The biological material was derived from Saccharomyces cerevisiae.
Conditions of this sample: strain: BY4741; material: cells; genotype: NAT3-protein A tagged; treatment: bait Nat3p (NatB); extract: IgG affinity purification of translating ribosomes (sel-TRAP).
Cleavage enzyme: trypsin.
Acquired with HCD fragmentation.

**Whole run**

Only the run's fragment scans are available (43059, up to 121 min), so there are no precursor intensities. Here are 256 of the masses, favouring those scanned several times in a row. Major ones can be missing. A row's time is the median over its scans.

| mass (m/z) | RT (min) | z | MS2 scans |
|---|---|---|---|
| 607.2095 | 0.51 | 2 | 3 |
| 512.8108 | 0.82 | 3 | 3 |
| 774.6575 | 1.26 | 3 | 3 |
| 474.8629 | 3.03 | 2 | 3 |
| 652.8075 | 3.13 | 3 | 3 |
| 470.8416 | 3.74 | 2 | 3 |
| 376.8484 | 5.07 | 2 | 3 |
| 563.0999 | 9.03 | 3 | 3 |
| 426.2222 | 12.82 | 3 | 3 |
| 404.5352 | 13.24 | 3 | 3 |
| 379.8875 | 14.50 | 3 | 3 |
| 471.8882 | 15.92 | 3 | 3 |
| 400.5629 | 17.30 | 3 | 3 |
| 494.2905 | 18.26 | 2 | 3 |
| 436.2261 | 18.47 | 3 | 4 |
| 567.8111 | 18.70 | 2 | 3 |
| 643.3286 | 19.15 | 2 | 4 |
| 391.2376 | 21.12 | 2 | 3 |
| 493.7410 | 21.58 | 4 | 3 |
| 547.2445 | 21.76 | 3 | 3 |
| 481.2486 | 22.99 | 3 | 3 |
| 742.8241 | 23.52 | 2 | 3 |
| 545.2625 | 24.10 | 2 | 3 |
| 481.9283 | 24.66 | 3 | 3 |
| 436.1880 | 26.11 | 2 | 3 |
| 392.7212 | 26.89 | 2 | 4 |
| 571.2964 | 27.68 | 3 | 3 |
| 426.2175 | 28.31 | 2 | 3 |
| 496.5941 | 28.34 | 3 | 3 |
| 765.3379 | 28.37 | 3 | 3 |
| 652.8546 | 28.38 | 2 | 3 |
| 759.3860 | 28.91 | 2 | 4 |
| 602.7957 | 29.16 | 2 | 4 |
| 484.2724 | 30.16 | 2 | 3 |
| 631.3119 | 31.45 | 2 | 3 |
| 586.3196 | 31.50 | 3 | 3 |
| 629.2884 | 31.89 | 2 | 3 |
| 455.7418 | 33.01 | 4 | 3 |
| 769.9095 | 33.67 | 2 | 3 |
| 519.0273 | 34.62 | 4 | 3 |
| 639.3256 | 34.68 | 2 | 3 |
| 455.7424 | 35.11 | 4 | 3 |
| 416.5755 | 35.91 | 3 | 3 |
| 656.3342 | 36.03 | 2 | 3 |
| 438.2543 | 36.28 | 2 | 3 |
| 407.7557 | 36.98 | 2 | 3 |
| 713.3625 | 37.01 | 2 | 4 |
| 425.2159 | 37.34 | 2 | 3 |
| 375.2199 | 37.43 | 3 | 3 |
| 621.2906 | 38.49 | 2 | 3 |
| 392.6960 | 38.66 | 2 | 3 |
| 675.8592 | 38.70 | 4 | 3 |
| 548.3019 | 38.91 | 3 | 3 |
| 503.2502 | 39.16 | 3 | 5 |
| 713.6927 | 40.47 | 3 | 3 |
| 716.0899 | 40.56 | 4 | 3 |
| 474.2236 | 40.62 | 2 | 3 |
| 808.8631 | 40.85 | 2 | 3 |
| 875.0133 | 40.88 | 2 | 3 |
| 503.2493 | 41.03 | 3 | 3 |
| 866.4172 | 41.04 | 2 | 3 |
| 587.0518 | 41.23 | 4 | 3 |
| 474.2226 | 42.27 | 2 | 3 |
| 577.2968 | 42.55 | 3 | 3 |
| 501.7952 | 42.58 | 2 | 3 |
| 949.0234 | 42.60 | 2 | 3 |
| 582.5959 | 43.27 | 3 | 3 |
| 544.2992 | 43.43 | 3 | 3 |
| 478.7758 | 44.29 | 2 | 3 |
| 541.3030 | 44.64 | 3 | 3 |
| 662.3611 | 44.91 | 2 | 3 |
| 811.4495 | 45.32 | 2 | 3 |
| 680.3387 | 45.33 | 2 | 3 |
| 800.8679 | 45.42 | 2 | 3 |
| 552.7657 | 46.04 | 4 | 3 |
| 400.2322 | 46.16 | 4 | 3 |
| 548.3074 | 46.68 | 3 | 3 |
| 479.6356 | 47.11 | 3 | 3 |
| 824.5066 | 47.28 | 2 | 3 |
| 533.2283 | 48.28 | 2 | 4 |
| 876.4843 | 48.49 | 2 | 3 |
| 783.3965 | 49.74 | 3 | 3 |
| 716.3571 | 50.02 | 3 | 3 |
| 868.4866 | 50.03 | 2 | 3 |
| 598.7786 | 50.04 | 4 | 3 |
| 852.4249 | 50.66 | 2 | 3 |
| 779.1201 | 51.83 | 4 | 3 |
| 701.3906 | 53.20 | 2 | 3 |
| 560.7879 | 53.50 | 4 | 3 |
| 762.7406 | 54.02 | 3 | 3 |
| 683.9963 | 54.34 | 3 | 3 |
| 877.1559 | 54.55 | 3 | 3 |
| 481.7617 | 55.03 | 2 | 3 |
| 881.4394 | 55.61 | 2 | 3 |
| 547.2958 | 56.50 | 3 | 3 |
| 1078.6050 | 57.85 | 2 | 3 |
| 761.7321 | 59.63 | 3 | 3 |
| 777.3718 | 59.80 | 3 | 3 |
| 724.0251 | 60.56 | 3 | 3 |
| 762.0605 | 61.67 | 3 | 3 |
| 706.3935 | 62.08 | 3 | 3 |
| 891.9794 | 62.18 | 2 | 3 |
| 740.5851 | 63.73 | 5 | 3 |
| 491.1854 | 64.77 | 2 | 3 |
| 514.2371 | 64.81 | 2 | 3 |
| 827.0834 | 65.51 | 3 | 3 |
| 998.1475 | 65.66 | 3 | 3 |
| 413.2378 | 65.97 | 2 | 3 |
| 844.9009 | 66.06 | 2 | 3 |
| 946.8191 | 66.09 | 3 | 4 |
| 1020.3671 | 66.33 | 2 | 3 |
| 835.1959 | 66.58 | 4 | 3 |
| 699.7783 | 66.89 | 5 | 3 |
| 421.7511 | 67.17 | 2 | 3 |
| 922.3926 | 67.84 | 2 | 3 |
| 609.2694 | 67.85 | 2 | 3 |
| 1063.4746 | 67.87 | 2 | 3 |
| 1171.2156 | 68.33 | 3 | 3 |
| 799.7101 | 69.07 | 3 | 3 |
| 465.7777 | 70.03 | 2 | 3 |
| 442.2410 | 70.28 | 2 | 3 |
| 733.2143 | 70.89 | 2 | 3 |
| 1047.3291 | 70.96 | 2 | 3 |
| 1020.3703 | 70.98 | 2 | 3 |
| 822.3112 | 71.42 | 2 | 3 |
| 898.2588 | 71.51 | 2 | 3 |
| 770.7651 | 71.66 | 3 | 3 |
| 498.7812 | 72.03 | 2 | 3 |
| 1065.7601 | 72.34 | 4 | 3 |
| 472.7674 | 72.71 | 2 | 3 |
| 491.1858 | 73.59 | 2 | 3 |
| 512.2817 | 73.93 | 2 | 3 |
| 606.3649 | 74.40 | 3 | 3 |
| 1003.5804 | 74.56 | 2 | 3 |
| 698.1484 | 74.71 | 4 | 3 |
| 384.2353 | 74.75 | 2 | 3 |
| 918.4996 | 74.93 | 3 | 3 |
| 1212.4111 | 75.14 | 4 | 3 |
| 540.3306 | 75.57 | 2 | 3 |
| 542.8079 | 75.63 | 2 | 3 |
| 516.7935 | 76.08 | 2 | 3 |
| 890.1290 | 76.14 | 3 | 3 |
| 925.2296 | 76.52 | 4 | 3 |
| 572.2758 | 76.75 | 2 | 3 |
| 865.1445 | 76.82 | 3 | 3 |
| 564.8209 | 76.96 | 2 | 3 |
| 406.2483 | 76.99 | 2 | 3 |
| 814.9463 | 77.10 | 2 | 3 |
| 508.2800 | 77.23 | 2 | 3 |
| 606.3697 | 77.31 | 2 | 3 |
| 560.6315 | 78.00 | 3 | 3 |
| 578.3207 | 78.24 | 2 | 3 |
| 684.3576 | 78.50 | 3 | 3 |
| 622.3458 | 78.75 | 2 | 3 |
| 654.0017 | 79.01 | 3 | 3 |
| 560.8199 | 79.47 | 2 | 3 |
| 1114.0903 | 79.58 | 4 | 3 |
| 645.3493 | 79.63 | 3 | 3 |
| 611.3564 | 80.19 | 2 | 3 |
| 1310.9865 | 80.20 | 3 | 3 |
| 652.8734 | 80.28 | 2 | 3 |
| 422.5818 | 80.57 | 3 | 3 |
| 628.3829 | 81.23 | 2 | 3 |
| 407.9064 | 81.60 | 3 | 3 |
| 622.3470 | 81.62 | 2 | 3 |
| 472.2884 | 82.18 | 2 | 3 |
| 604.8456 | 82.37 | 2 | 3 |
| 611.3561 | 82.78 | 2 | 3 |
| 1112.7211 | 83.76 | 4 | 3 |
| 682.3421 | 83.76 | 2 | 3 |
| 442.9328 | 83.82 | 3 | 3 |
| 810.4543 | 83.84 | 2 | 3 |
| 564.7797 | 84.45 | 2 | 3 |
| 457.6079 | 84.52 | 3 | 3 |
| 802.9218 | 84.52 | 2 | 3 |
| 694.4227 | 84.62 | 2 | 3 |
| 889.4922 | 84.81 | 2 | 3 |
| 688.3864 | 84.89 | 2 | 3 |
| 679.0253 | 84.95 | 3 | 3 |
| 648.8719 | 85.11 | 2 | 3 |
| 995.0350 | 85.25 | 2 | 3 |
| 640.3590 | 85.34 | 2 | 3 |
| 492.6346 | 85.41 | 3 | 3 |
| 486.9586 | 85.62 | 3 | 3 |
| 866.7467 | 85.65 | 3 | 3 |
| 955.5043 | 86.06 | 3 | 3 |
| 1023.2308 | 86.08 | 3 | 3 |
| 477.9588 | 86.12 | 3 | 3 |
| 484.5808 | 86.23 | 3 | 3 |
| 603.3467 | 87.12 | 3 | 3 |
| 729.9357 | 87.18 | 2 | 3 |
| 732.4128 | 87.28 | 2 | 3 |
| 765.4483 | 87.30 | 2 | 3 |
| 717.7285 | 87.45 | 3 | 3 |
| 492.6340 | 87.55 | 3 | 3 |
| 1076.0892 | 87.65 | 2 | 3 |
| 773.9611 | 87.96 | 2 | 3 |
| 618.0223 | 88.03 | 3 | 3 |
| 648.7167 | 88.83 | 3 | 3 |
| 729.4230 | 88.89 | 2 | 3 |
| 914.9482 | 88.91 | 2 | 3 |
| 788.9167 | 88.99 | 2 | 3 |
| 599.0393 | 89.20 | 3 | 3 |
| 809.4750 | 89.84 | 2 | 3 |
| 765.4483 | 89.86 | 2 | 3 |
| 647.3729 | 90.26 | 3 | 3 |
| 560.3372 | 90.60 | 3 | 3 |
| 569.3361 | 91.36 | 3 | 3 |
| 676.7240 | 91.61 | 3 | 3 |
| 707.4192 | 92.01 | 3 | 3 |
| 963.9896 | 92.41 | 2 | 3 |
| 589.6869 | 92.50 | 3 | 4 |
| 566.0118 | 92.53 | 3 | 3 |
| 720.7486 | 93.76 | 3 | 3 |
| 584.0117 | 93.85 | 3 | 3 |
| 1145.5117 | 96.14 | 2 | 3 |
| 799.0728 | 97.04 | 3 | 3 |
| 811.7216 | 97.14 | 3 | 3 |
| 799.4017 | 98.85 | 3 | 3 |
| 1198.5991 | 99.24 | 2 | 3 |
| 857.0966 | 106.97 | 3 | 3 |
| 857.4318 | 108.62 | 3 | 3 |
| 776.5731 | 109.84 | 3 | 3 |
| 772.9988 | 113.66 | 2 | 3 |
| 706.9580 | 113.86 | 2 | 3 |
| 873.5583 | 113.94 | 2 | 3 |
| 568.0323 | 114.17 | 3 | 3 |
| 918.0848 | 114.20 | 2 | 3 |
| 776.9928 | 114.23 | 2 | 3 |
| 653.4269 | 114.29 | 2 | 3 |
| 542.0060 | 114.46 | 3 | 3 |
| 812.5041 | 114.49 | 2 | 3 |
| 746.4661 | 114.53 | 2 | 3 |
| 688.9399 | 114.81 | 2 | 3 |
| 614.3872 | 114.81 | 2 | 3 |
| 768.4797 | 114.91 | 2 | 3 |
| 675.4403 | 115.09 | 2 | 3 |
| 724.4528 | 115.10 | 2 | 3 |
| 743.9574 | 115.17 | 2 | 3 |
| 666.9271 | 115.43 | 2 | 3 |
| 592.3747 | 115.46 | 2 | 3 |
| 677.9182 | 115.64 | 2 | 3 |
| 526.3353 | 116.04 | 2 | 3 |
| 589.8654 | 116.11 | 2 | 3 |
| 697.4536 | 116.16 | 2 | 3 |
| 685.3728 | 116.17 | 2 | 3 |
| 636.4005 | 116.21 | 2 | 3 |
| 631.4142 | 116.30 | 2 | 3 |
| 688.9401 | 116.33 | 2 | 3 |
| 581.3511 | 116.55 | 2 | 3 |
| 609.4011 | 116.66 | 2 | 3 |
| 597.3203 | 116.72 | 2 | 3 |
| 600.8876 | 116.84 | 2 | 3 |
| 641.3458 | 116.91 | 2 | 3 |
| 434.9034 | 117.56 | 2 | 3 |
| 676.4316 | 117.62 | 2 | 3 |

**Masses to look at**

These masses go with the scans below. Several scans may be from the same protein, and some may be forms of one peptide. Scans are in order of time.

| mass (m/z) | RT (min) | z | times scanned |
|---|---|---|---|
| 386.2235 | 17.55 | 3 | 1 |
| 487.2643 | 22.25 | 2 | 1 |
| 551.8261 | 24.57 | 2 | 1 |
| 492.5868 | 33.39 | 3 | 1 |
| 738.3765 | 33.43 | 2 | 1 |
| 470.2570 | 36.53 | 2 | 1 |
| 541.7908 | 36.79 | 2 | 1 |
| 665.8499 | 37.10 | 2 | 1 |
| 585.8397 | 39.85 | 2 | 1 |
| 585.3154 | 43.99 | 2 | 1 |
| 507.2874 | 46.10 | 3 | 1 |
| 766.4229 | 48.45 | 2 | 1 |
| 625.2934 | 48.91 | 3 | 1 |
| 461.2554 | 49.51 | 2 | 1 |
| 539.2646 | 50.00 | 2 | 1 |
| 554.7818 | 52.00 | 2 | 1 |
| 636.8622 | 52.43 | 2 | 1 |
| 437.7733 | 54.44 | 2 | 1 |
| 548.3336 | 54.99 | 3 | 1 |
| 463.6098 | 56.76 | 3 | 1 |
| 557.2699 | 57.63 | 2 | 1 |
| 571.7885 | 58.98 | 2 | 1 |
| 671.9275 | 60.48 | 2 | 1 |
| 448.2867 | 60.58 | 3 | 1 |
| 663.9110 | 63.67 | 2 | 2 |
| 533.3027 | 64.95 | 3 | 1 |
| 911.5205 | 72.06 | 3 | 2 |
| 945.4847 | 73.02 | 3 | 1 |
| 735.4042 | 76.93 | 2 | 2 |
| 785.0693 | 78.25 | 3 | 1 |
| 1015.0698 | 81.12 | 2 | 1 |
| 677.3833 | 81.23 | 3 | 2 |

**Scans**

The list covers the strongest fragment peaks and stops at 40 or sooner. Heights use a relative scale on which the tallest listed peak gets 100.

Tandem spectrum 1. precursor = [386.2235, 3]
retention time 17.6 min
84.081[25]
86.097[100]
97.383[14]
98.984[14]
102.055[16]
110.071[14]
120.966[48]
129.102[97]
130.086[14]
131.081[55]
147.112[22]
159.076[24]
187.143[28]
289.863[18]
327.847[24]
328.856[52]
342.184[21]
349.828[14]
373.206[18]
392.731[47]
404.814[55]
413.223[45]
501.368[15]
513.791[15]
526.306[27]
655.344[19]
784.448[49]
Possible peptides:
#1 TGTIPSVKPEK: 90%
What each peak is: 84.081 is K-NH3 immonium, 86.097 is L/I immonium, 102.055 is E immonium, 129.102 is y1-H2O+, 130.086 is y1-NH3+, 131.081 is a2+, 147.112 is y1+, 159.076 is b2+, 373.206 is b4+, 392.731 is b8++, 784.448 is b8+

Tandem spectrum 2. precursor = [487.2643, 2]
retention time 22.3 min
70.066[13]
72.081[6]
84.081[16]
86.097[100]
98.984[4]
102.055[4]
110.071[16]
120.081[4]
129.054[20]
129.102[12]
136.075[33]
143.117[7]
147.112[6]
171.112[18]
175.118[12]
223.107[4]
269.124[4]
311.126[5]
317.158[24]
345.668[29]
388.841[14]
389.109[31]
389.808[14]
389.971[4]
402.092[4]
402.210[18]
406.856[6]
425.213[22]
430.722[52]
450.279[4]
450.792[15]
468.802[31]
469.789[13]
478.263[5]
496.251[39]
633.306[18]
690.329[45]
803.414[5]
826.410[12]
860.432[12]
Possible peptides:
#1 LGLGHAYSR: 99%
What each peak is: 86.097 is L/I immonium, 110.071 is H immonium, 136.075 is Y immonium, 143.117 is a2+, 171.112 is b2+, 175.118 is y1+, 317.158 is y5++, 345.668 is y6++, 402.210 is y7++, 425.213 is y3+, 430.722 is y8++, 496.251 is y4+, 633.306 is y5+, 690.329 is y6+, 803.414 is y7+, 860.432 is y8+

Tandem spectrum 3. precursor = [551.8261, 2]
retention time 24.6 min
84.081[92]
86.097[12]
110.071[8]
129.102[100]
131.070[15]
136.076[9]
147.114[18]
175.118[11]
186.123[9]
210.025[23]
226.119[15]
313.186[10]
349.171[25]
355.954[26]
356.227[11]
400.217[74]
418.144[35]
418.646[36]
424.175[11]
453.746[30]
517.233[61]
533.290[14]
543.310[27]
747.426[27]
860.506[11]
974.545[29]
Possible peptides:
#1 KNITLAISDK: 99%
What each peak is: 84.081 is K-NH3 immonium, 86.097 is L/I immonium, 129.102 is y1-H2O+, 147.114 is y1+, 226.119 is b2-NH3+, 349.171 is y3+, 356.227 is b3+, 533.290 is y5+, 543.310 is precursor-NH3++, 747.426 is y7+, 860.506 is y8+, 974.545 is y9+

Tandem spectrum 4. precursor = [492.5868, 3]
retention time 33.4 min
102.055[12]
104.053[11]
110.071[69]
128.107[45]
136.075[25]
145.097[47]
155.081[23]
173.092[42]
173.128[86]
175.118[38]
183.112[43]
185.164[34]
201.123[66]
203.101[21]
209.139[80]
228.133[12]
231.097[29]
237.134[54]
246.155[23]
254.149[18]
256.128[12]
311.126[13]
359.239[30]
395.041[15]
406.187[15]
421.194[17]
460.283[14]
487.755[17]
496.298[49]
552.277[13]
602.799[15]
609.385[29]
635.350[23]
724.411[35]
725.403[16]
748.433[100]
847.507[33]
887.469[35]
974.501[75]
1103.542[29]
Possible peptides:
#1 VTATESYDIHIAR: 99%
What each peak is: 102.055 is E immonium, 110.071 is H immonium, 136.075 is Y immonium, 145.097 is int(TA-CO), 155.081 is int(TA-H2O), 173.092 is int(TA), 173.128 is a2+, 175.118 is y1+, 183.112 is b2-H2O+, 201.123 is b2+, 203.101 is int(TE-CO), 231.097 is int(TE), 246.155 is y2+, 254.149 is b3-H2O+, 359.239 is y3+, 487.755 is y8++, 496.298 is y4+, 552.277 is y9++, 602.799 is y10++, 609.385 is y5+, 724.411 is y6+, 887.469 is y7+, 974.501 is y8+, 1103.542 is y9+

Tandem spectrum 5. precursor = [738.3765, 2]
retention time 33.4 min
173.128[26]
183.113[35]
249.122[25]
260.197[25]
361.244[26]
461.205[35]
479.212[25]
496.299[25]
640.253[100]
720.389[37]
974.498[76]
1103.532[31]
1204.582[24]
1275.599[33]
The same neutral mass as scan 4, in a different charge state and at about the same time. The peaks in common include that scan's y4+, y8+ and y9+.
Possible peptides:
#1 VTATESYDIHIAR: 90%
What each peak is: 173.128 is a2+, 183.113 is b2-H2O+, 479.212 is int(SYDI), 496.299 is y4+, 974.498 is y8+, 1103.532 is y9+, 1204.582 is y10+

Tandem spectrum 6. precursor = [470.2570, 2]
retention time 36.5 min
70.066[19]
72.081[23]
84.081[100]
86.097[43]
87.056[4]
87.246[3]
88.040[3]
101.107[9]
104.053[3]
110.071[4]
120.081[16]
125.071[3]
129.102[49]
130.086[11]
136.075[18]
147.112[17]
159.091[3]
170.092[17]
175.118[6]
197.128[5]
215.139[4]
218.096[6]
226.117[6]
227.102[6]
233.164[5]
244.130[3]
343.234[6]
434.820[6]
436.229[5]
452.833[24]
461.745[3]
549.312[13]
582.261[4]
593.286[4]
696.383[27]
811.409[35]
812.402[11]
Possible peptides:
#1 KDFLNFR: 99%
What each peak is: 84.081 is K-NH3 immonium, 86.097 is L/I immonium, 87.056 is N immonium, 88.040 is D immonium, 101.107 is a1+, 120.081 is F immonium, 175.118 is y1+, 226.117 is b2-H2O+, 227.102 is b2-NH3+, 244.130 is b2+, 436.229 is y3+, 461.745 is precursor-NH3++, 549.312 is y4+, 696.383 is y5+, 811.409 is y6+

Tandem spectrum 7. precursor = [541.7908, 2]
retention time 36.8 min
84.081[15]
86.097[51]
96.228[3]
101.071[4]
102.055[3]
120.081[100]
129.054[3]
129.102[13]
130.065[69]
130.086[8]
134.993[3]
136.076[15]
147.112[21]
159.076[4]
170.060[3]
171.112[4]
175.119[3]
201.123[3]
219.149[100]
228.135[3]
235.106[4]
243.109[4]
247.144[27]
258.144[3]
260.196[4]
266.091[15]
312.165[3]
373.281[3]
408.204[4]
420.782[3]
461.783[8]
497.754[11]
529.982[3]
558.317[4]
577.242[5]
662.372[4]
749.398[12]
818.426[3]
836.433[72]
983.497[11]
Possible peptides:
#1 VFSSSSDLIK: 99%
What each peak is: 84.081 is K-NH3 immonium, 86.097 is L/I immonium, 120.081 is F immonium, 129.102 is y1-H2O+, 130.086 is y1-NH3+, 147.112 is y1+, 219.149 is a2+, 235.106 is int(FS), 247.144 is b2+, 260.196 is y2+, 373.281 is y3+, 558.317 is y5-NH3+, 662.372 is y6+, 749.398 is y7+, 818.426 is y8-H2O+, 836.433 is y8+, 983.497 is y9+

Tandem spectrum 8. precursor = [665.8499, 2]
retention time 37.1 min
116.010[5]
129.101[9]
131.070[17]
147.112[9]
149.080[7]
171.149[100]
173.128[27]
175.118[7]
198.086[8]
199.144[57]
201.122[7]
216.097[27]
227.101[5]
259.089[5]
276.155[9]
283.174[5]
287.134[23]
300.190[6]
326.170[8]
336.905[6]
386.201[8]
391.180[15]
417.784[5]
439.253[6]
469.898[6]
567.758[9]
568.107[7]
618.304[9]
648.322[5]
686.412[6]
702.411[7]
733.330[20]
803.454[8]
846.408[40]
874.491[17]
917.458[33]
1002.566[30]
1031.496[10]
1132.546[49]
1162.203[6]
Possible peptides:
#1 VVTNALDNIDEK: 90%
What each peak is: 129.101 is y1-H2O+, 147.112 is y1+, 171.149 is a2+, 173.128 is int(VT-CO), 198.086 is int(TN-H2O), 199.144 is b2+, 201.122 is int(VT), 216.097 is int(TN), 276.155 is y2+, 287.134 is int(TNA), 300.190 is b3+, 386.201 is int(VTNA), 391.180 is y3+, 618.304 is y5+, 733.330 is y6+, 846.408 is y7+, 917.458 is y8+, 1031.496 is y9+, 1132.546 is y10+

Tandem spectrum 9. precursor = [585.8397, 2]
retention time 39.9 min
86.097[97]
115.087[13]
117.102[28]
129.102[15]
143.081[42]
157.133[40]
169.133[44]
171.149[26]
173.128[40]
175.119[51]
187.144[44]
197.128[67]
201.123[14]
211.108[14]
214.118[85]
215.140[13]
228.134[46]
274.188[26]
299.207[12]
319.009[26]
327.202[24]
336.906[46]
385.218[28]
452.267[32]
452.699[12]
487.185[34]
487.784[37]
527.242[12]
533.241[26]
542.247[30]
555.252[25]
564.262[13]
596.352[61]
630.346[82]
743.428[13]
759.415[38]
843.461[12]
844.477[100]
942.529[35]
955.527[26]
Possible peptides:
#1 AAAITLPEGTVK: 90%
What each peak is: 86.097 is L/I immonium, 115.087 is a2+, 129.102 is y1-H2O+, 143.081 is b2+, 214.118 is b3+, 299.207 is a4+, 327.202 is b4+, 630.346 is y6+, 743.428 is y7+, 844.477 is y8+

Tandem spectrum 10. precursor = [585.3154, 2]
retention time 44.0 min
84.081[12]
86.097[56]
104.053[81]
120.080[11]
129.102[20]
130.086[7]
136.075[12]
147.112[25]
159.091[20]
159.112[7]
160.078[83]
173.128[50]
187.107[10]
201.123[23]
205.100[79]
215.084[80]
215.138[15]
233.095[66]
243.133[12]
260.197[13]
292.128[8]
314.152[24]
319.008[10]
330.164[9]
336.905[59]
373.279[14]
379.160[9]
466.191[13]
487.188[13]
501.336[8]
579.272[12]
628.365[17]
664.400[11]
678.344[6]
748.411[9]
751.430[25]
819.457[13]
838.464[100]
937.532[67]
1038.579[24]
Possible peptides:
#1 MTVSSYQILK: 99%
What each peak is: 84.081 is K-NH3 immonium, 86.097 is L/I immonium, 104.053 is M immonium, 129.102 is y1-H2O+, 130.086 is y1-NH3+, 136.075 is Y immonium, 147.112 is y1+, 159.112 is int(VS-CO), 173.128 is int(TV-CO), 187.107 is int(VS), 201.123 is int(TV), 205.100 is a2+, 215.084 is b2-H2O+, 233.095 is b2+, 260.197 is y2+, 292.128 is int(YQ), 314.152 is b3-H2O+, 373.279 is y3+, 379.160 is int(SYQ), 466.191 is int(SSYQ), 501.336 is y4+, 664.400 is y5+, 751.430 is y6+, 838.464 is y7+, 937.532 is y8+, 1038.579 is y9+

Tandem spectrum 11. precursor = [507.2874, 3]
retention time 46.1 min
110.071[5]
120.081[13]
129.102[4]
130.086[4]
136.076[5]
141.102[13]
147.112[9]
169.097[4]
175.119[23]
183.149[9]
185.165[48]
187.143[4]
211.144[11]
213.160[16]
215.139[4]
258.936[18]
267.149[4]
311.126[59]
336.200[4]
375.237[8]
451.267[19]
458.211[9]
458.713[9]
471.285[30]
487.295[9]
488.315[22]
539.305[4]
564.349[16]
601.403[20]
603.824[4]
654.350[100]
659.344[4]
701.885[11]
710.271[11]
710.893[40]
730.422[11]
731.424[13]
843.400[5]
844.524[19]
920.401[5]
Possible peptides:
#1 VLTERDEILYLR: 99%
What each peak is: 136.076 is Y immonium, 175.119 is y1+, 185.165 is a2+, 187.143 is int(LT-CO), 213.160 is b2+, 215.139 is int(LT), 451.267 is y3+, 539.305 is y8++, 564.349 is y4+, 603.824 is y9++, 654.350 is y10++, 701.885 is y11-H2O++, 710.893 is y11++

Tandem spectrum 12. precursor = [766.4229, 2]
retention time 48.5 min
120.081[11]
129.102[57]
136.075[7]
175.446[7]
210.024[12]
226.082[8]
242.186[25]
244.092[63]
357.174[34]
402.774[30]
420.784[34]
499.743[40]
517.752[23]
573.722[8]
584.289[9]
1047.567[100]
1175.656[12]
Possible peptides:
#1 NELKPELEATFLK: 90%
What each peak is: 120.081 is F immonium, 129.102 is y1-H2O+, 226.082 is b2-H2O+, 242.186 is y2-H2O+, 244.092 is b2+, 357.174 is b3+, 1047.567 is y9+, 1175.656 is y10+

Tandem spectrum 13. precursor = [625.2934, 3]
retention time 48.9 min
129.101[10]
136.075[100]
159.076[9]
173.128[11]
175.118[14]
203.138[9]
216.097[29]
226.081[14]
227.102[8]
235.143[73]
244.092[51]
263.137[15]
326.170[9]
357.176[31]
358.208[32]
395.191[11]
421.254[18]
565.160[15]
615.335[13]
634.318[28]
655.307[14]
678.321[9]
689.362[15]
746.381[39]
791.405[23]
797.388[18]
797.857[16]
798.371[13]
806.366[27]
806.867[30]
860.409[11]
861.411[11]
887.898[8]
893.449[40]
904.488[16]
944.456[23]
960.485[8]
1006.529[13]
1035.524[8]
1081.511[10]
Possible peptides:
#1 VYSNTGGNHFNFDFVR: 99%
What each peak is: 136.075 is Y immonium, 175.118 is y1+, 216.097 is int(TGG), 235.143 is a2+, 263.137 is b2+, 421.254 is y3+, 655.307 is y11++, 797.388 is y6+, 797.857 is y14-NH3++, 806.366 is y14++, 806.867 is y14++ M+1, 887.898 is y15++, 944.456 is y7+, 1081.511 is y8+

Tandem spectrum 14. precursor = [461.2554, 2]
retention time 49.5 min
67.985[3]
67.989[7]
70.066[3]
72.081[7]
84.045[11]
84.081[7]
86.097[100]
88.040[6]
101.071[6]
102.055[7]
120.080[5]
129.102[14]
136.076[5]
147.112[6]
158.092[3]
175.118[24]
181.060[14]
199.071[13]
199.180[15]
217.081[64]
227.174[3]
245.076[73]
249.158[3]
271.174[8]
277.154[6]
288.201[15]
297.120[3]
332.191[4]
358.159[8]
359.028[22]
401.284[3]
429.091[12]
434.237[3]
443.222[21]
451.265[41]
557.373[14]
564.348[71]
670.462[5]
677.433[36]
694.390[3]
Against scan 11, the neutral mass is about 598.34 Da lighter. Shared peaks include scan 11's y1+, y3+ and y4+.
Possible peptides:
#1 DEILYLR: 99%
What each peak is: 84.045 is E-H2O immonium, 86.097 is L/I immonium, 88.040 is a1+, 102.055 is E immonium, 136.076 is Y immonium, 158.092 is y1-NH3+, 175.118 is y1+, 199.180 is int(IL-CO), 217.081 is a2+, 227.174 is int(IL), 245.076 is b2+, 249.158 is int(LY-CO), 271.174 is y2-NH3+, 277.154 is int(LY), 288.201 is y2+, 358.159 is b3+, 434.237 is y3-NH3+, 451.265 is y3+, 564.348 is y4+, 677.433 is y5+

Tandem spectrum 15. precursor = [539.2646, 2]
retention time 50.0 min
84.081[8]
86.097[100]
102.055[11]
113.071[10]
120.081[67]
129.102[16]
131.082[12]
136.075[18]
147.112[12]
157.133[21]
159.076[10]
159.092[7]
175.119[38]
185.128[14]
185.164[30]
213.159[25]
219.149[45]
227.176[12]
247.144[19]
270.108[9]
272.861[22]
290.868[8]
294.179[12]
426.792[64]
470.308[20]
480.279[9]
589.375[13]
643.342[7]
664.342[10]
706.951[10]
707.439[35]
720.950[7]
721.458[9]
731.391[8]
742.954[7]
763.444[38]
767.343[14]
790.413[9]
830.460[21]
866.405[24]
Possible peptides:
#1 ASEFYSVFK: 99%
What each peak is: 84.081 is K-NH3 immonium, 102.055 is E immonium, 120.081 is F immonium, 129.102 is y1-H2O+, 131.082 is a2+, 136.075 is Y immonium, 147.112 is y1+, 159.076 is b2+, 270.108 is b3-H2O+, 294.179 is y2+, 480.279 is y4+, 643.342 is y5+, 790.413 is y6+

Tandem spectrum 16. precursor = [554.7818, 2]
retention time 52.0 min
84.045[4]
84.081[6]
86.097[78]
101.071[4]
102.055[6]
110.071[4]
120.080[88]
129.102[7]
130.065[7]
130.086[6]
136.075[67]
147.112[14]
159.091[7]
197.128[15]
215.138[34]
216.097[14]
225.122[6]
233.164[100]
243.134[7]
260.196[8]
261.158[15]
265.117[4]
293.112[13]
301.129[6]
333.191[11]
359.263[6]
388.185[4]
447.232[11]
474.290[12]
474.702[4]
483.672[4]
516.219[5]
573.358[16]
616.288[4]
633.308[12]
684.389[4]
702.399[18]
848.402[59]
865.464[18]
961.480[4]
Possible peptides:
#1 FISQWNWK: 99%
What each peak is: 84.045 is Q-NH3 immonium, 84.081 is K-NH3 immonium, 86.097 is L/I immonium, 101.071 is Q immonium, 120.080 is F immonium, 129.102 is y1-H2O+, 130.086 is y1-NH3+, 147.112 is y1+, 159.091 is W immonium, 216.097 is int(SQ), 233.164 is a2+, 261.158 is b2+, 301.129 is int(WN), 333.191 is y2+, 447.232 is y3+, 516.219 is int(SQWN), 616.288 is y4-NH3+, 633.308 is y4+, 848.402 is y6+, 961.480 is y7+

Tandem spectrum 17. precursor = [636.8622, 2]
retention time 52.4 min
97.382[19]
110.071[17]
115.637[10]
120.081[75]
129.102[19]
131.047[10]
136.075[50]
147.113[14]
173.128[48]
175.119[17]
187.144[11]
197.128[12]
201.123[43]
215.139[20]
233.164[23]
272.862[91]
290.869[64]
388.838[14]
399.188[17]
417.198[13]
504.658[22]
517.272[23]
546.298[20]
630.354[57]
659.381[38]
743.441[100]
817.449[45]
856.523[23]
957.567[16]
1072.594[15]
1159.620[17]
Possible peptides:
#1 LSDTLIIDQVR: 99%
What each peak is: 173.128 is a2+, 175.119 is y1+, 187.144 is int(TL-CO), 197.128 is int(TL-H2O), 201.123 is b2+, 215.139 is int(TL), 399.188 is b4-H2O+, 417.198 is b4+, 517.272 is y4+, 630.354 is y5+, 743.441 is y6+, 856.523 is y7+, 957.567 is y8+, 1072.594 is y9+, 1159.620 is y10+

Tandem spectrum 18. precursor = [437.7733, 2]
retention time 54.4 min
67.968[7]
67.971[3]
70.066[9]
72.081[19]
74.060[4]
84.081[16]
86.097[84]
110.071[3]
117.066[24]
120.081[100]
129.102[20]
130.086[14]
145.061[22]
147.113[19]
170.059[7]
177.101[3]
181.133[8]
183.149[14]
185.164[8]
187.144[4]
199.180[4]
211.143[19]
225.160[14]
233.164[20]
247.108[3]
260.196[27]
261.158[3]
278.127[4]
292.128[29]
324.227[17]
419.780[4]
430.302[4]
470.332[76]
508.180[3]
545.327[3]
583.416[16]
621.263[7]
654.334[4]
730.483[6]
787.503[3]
Possible peptides:
#1 SGFIPILK: 99%
What each peak is: 70.066 is P immonium, 84.081 is K-NH3 immonium, 86.097 is L/I immonium, 117.066 is a2+, 120.081 is F immonium, 129.102 is y1-H2O+, 130.086 is y1-NH3+, 145.061 is b2+, 147.113 is y1+, 183.149 is int(IP-CO), 211.143 is int(IP), 233.164 is int(FI-CO), 260.196 is y2+, 261.158 is int(FI), 292.128 is b3+, 324.227 is int(IPI), 470.332 is y4+, 583.416 is y5+, 730.483 is y6+, 787.503 is y7+

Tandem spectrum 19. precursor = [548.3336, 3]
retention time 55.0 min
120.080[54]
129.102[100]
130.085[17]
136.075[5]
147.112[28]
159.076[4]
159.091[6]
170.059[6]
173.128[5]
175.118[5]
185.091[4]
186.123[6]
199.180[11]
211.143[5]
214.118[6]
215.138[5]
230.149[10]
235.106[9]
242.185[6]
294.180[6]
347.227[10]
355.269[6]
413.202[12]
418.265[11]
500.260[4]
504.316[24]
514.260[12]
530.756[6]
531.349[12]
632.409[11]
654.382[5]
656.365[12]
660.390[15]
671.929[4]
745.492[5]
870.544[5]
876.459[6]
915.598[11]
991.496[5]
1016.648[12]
Possible peptides:
#1 GDKNVITGLIKPLFK: 99%
What each peak is: 120.080 is F immonium, 129.102 is y1-H2O+, 130.085 is y1-NH3+, 147.112 is y1+, 294.180 is y2+, 504.316 is y4+, 514.260 is b5+, 632.409 is y5+, 671.929 is y12++, 745.492 is y6+, 915.598 is y8+, 1016.648 is y9+
Looks chimeric with: IKLPSLDSEEIASLK, 3+, precursor 548.31. Ions: 242.185 is b2+, 347.227 is y3+, 355.269 is b3+, 418.265 is y4+, 531.349 is y5+, 660.390 is y6+, 876.459 is y8+, 991.496 is y9+

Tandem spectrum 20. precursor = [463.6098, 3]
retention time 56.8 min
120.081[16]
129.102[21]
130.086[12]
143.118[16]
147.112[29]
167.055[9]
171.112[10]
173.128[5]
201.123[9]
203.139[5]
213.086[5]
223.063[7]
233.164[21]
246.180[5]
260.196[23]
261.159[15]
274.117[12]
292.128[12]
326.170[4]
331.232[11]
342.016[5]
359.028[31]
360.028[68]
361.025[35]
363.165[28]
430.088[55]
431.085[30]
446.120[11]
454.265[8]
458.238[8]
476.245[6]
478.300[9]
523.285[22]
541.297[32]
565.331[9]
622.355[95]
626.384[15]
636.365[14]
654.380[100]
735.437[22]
Possible peptides:
#1 KPDISLIGSFALK: 99%
What each peak is: 120.081 is F immonium, 129.102 is y1-H2O+, 130.086 is y1-NH3+, 143.118 is int(IG-CO), 147.112 is y1+, 171.112 is int(IG), 173.128 is int(IS-CO), 201.123 is int(IS), 213.086 is int(PD), 260.196 is y2+, 274.117 is int(GSF-H2O), 292.128 is int(GSF), 326.170 is int(PDI), 331.232 is y3+, 363.165 is int(GSFA), 454.265 is b4+, 478.300 is y4+, 523.285 is b5-H2O+, 541.297 is b5+, 565.331 is y5+, 622.355 is y6+, 626.384 is a6+, 636.365 is b6-H2O+, 654.380 is b6+, 735.437 is y7+

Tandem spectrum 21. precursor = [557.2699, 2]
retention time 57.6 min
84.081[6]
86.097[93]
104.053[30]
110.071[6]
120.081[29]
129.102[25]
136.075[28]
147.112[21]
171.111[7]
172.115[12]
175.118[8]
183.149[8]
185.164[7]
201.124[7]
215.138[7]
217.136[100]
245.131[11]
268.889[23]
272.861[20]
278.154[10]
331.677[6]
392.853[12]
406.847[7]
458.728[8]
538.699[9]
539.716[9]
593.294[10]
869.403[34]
Possible peptides:
#1 MIFELSDMK: 98%
What each peak is: 84.081 is K-NH3 immonium, 86.097 is L/I immonium, 104.053 is M immonium, 120.081 is F immonium, 129.102 is y1-H2O+, 147.112 is y1+, 201.124 is int(LS), 217.136 is a2+, 245.131 is b2+, 278.154 is y2+, 593.294 is y5+, 869.403 is y7+

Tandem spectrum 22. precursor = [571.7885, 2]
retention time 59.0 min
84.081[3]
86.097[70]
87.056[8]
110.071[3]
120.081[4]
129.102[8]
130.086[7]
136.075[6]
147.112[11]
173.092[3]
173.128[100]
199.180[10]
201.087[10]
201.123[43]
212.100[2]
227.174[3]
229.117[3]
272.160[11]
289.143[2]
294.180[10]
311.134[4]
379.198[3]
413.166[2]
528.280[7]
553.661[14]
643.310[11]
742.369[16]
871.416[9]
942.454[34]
Possible peptides:
#1 SLAEVDSFFK: 99%
What each peak is: 84.081 is K-NH3 immonium, 86.097 is L/I immonium, 120.081 is F immonium, 129.102 is y1-H2O+, 130.086 is y1-NH3+, 147.112 is y1+, 173.092 is int(AE-CO), 173.128 is a2+, 201.087 is int(AE), 201.123 is b2+, 229.117 is int(EV), 272.160 is b3+, 294.180 is y2+, 528.280 is y4+, 643.310 is y5+, 742.369 is y6+, 871.416 is y7+, 942.454 is y8+

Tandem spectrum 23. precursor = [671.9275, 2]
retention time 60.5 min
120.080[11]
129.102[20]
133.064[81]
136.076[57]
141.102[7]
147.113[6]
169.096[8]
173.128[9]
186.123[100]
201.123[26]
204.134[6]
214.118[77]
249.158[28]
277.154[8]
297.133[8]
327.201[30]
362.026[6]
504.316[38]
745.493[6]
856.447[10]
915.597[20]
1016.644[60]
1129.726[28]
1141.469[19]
Compared with scan 19, this peptide measures about 300.14 Da lighter. The peaks in common include that scan's y1+, y4+, y6+, y8+ and y9+. Shifted by that mass: that scan's b5+ to 214.118 (b2+ here).
Possible peptides:
#1 NVITGLIKPLFK: 99%
What each peak is: 120.080 is F immonium, 129.102 is y1-H2O+, 147.113 is y1+, 186.123 is a2+, 214.118 is b2+, 277.154 is y2-NH3+, 327.201 is b3+, 504.316 is y4+, 745.493 is y6+, 915.597 is y8+, 1016.644 is y9+, 1129.726 is y10+

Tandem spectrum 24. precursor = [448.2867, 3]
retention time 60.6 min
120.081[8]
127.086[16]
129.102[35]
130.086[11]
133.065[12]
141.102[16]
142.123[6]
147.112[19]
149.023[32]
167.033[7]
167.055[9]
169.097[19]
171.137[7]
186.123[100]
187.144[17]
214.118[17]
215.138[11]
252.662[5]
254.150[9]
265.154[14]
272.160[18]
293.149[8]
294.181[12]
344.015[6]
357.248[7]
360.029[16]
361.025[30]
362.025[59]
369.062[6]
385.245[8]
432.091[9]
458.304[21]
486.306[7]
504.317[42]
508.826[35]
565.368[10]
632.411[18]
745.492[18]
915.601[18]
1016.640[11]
The same neutral mass as scan 23, at another charge and at about the same time. Shared peaks include scan 23's b2+, y1+, y4+, y6+, y8+ and y9+.
Possible peptides:
#1 NVITGLIKPLFK: 99%
What each peak is: 120.081 is F immonium, 129.102 is y1-H2O+, 130.086 is y1-NH3+, 147.112 is y1+, 186.123 is a2+, 187.144 is int(IT-CO), 214.118 is b2+, 215.138 is int(IT), 252.662 is y4++, 254.150 is int(ITG-H2O), 272.160 is int(ITG), 294.181 is y2+, 385.245 is int(ITGL), 458.304 is y8++, 486.306 is y4-H2O+, 504.317 is y4+, 508.826 is y9++, 565.368 is y10++, 632.411 is y5+, 745.492 is y6+, 915.601 is y8+, 1016.640 is y9+

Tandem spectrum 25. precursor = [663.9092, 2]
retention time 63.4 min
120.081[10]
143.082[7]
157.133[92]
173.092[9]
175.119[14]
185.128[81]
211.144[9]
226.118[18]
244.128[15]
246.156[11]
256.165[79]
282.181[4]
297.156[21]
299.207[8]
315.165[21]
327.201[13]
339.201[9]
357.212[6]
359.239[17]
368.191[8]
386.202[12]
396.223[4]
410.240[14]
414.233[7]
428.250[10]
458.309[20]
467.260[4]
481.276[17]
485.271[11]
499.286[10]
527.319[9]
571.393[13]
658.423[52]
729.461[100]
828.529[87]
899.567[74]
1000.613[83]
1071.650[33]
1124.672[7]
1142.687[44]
Possible peptides:
#1 NVITGLIKPPFK: 90%
What each peak is: 120.081 is F immonium, 299.207 is a3+, 327.201 is b3+, 410.240 is b4-H2O+, 428.250 is b4+, 467.260 is b5-H2O+, 485.271 is b5+, 729.461 is y6+, 899.567 is y8+, 1000.613 is y9+

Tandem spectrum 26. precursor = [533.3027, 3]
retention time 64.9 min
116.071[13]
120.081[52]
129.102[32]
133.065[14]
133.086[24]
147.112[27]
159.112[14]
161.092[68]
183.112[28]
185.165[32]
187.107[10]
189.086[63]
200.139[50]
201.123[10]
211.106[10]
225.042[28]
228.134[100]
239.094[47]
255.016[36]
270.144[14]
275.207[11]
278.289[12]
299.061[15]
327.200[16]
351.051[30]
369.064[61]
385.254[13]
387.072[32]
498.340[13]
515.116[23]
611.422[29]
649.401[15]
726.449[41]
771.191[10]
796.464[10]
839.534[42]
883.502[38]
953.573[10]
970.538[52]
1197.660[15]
Possible peptides:
#1 TSVLNLSSFFNLKK: 99%
What each peak is: 120.081 is F immonium, 129.102 is y1-H2O+, 147.112 is y1+, 161.092 is a2+, 189.086 is b2+, 270.144 is b3-H2O+, 275.207 is y2+, 327.200 is int(VLN), 649.401 is y5+, 796.464 is y6+, 883.502 is y7+, 970.538 is y8+, 1197.660 is y10+

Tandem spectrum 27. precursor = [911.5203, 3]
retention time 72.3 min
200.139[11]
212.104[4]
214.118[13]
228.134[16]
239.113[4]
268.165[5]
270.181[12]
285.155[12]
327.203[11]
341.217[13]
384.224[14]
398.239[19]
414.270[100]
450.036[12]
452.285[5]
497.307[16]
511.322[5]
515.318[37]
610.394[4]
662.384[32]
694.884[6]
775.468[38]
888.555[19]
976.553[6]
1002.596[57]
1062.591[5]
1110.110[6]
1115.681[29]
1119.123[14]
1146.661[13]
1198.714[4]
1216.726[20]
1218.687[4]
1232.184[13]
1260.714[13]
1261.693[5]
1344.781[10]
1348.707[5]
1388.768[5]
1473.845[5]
Possible peptides:
#1 VAVNLLQTHGLNQQTINLLFTPGLK: 99%
What each peak is: 200.139 is int(NL-CO), 214.118 is int(VN), 228.134 is int(NL), 239.113 is int(TH), 268.165 is int(PGL), 270.181 is b3+, 285.155 is int(AVN), 327.203 is int(VNL), 341.217 is int(NLL), 384.224 is b4+, 398.239 is int(AVNL), 414.270 is y4+, 497.307 is b5+, 515.318 is y5+, 610.394 is b6+, 662.384 is y6+, 694.884 is b13++, 775.468 is y7+, 888.555 is y8+, 976.553 is b9+, 1002.596 is y9+, 1110.110 is y20-NH3++, 1115.681 is y10+, 1146.661 is b11+, 1198.714 is y11-H2O+, 1216.726 is y11+, 1232.184 is y22++, 1260.714 is b12+, 1344.781 is y12+, 1388.768 is b13+

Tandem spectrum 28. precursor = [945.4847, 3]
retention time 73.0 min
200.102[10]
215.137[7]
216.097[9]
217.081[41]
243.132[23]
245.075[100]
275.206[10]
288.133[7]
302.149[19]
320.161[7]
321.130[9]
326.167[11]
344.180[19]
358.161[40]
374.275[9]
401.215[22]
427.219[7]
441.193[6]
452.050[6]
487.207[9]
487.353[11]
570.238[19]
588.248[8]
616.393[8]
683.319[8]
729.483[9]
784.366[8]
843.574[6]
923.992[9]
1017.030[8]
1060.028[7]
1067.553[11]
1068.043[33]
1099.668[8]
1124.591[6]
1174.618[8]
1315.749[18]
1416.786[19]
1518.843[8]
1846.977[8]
Possible peptides:
#1 DEIETLTWNTNTTTDEQLLELVKK: 99%
What each peak is: 215.137 is int(TL), 216.097 is int(NT), 217.081 is a2+, 243.132 is int(EI), 245.075 is b2+, 275.206 is y2+, 288.133 is int(TW), 326.167 is int(IET-H2O), 344.180 is int(IET), 358.161 is b3+, 374.275 is y3+, 401.215 is int(LTW), 487.207 is b4+, 487.353 is y4+, 570.238 is b5-H2O+, 588.248 is b5+, 616.393 is y5+, 683.319 is b6-H2O+, 729.483 is y6+, 784.366 is b7-H2O+, 923.992 is y16++, 1017.030 is y17++, 1067.553 is y18++, 1099.668 is y9+, 1174.618 is y20++, 1315.749 is y11+, 1416.786 is y12+, 1846.977 is y16+

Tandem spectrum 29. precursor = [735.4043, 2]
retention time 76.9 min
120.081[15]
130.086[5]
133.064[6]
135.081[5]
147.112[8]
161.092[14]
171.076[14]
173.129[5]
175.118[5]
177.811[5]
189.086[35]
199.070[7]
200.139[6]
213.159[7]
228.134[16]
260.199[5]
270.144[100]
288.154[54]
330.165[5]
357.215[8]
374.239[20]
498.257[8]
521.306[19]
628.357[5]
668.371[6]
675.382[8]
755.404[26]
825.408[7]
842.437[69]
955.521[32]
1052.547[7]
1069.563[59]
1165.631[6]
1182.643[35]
Relative to scan 26, this peptide measures about 128.09 Da lighter. The peaks in common include that scan's b2+ and y1+. Shifted by that mass: that scan's y5+ to 521.306 (y4+ here), y6+ to 668.371 (y5+ here), y7+ to 755.404 (y6+ here), y8+ to 842.437 (y7+ here), y10+ to 1069.563 (y9+ here).
Possible peptides:
#1 TSVLNLSSFFNLK: 99%
What each peak is: 120.081 is F immonium, 130.086 is y1-NH3+, 147.112 is y1+, 161.092 is a2+, 171.076 is b2-H2O+, 189.086 is b2+, 200.139 is int(LN-CO), 213.159 is int(VL), 228.134 is int(LN), 260.199 is y2+, 270.144 is b3-H2O+, 288.154 is b3+, 357.215 is y3-NH3+, 374.239 is y3+, 498.257 is b5-NH3+, 521.306 is y4+, 668.371 is y5+, 755.404 is y6+, 825.408 is y7-NH3+, 842.437 is y7+, 955.521 is y8+, 1069.563 is y9+, 1182.643 is y10+

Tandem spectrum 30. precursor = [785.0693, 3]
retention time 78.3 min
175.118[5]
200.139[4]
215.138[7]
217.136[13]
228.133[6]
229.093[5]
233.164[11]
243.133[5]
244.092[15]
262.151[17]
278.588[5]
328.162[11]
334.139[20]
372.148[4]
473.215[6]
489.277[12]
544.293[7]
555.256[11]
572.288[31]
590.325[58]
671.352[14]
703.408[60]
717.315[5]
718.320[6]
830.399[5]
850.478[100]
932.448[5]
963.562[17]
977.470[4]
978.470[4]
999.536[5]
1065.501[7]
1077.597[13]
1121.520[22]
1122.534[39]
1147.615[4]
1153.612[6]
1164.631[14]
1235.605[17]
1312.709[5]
Possible peptides:
#1 MLNNVVQDQFSNIFLTNISR: 99%
What each peak is: 175.118 is y1+, 200.139 is int(LN-CO), 215.138 is int(LT), 217.136 is a2+, 228.133 is int(LN), 229.093 is int(NN), 244.092 is int(QD), 262.151 is y2+, 328.162 is int(NNV), 372.148 is int(QDQ), 473.215 is b4+, 489.277 is y4+, 544.293 is a5+, 555.256 is b5-NH3+, 572.288 is b5+, 590.325 is y5+, 671.352 is b6+, 703.408 is y6+, 850.478 is y7+, 963.562 is y8+, 1077.597 is y9+, 1147.615 is y10-NH3+, 1164.631 is y10+
Looks chimeric with: DAFLGSFLYEYSR, 2+, precursor 784.38. Ions: 334.139 is b3+, 717.315 is y5+, 830.399 is y6+, 977.470 is y7+, 1121.520 is y9+

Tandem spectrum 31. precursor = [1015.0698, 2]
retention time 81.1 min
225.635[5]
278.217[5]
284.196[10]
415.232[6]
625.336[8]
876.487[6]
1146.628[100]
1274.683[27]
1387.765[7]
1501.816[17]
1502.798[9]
Possible peptides:
#1 GLIMLNLQPASVINNYLR: 90%
What each peak is: 284.196 is b3+, 415.232 is b4+, 625.336 is b6-NH3+, 1146.628 is y10+, 1274.683 is y11+, 1387.765 is y12+, 1501.816 is y13+

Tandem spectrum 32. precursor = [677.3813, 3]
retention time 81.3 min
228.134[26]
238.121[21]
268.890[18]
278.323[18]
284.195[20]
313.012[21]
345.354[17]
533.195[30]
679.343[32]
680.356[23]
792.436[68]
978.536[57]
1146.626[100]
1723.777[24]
Possible peptides:
#1 GLIMLNLQPASVINNYLR selected as M+1: 90%
What each peak is: 228.134 is int(LN), 284.195 is b3+, 792.436 is y6+, 978.536 is y8+, 1146.626 is y10+

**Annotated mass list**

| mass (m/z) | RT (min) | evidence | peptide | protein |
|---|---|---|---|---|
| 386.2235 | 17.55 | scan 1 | TGTIPSVKPEK | SNU71 |
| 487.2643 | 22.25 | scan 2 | LGLGHAYSR | NOP56 |
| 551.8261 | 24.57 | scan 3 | KNITLAISDK | NOP56 |
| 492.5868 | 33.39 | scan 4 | VTATESYDIHIAR | UTP22 |
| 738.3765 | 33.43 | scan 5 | VTATESYDIHIAR | UTP22 |
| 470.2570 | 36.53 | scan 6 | KDFLNFR | UTP22 |
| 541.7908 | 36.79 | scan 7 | VFSSSSDLIK | ETR1 |
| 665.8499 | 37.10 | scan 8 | VVTNALDNIDEK | NUT1 |
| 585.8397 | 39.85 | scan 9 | AAAITLPEGTVK | SNU71 |
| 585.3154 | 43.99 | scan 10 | MTVSSYQILK | UTP22 |
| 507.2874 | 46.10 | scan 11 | VLTERDEILYLR | UTP22 |
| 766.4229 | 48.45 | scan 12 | NELKPELEATFLK | UTP22 |
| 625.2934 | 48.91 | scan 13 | VYSNTGGNHFNFDFVR | UTP22 |
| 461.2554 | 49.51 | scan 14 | DEILYLR | UTP22 |
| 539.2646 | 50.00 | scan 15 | ASEFYSVFK | SNU71 |
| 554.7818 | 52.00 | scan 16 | FISQWNWK | UTP22 |
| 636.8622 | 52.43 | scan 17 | LSDTLIIDQVR | NUT1 |
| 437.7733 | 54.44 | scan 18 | SGFIPILK | SNU71 |
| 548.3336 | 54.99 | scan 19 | GDKNVITGLIKPLFK | UTP22 |
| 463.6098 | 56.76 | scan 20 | KPDISLIGSFALK | UTP22 |
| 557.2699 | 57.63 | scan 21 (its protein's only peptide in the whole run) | MIFELSDMK | THP3 (rests on one peptide) |
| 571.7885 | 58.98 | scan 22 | SLAEVDSFFK | UTP22 |
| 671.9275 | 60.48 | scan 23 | NVITGLIKPLFK | UTP22 |
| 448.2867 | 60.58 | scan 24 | NVITGLIKPLFK | UTP22 |
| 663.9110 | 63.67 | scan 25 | NVITGLIKPPFK | a variant or close relative of UTP22 |
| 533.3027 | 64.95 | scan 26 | TSVLNLSSFFNLKK | UTP22 |
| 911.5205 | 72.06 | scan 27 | VAVNLLQTHGLNQQTINLLFTPGLK | UTP22 |
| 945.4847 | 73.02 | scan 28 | DEIETLTWNTNTTTDEQLLELVKK | ETR1 |
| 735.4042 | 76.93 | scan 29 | TSVLNLSSFFNLK | UTP22 |
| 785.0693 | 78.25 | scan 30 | MLNNVVQDQFSNIFLTNISR | UTP22 |
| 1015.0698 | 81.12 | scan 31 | GLIMLNLQPASVINNYLR | NUT1 |
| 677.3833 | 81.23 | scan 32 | GLIMLNLQPASVINNYLR selected as M+1 | NUT1 |

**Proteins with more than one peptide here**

- Scans 1, 9, 15 and 18: 4 peptides of U1 small nuclear ribonucleoprotein component SNU71 (SNU71, P53207). These scans cover residues 26-33, 221-240 and 468-479 of its 620 residues.
- Scans 2 and 3: 2 peptides of Nucleolar protein 56 (NOP56, Q12460). These scans cover residues 94-103 and 152-160 of its 504 residues.
- Scans 4, 5, 6, 10, 11, 12, 13, 14, 16, 19, 20, 22, 23, 24, 25, 26, 27, 29 and 30: 17 peptides of U3 small nucleolar RNA-associated protein 22 (UTP22, P53254) or of its close relatives.
- Scans 7 and 28: 2 peptides of Enoyl-[acyl-carrier-protein] reductase, mitochondrial (ETR1, P38071). These scans cover residues 133-142 and 342-365 of its 380 residues.
- Scans 8, 17, 31 and 32: 3 peptides of Mediator of RNA polymerase II transcription subunit 5 (NUT1, P53114). These scans cover residues 148-158, 395-406 and 446-463 of its 1132 residues.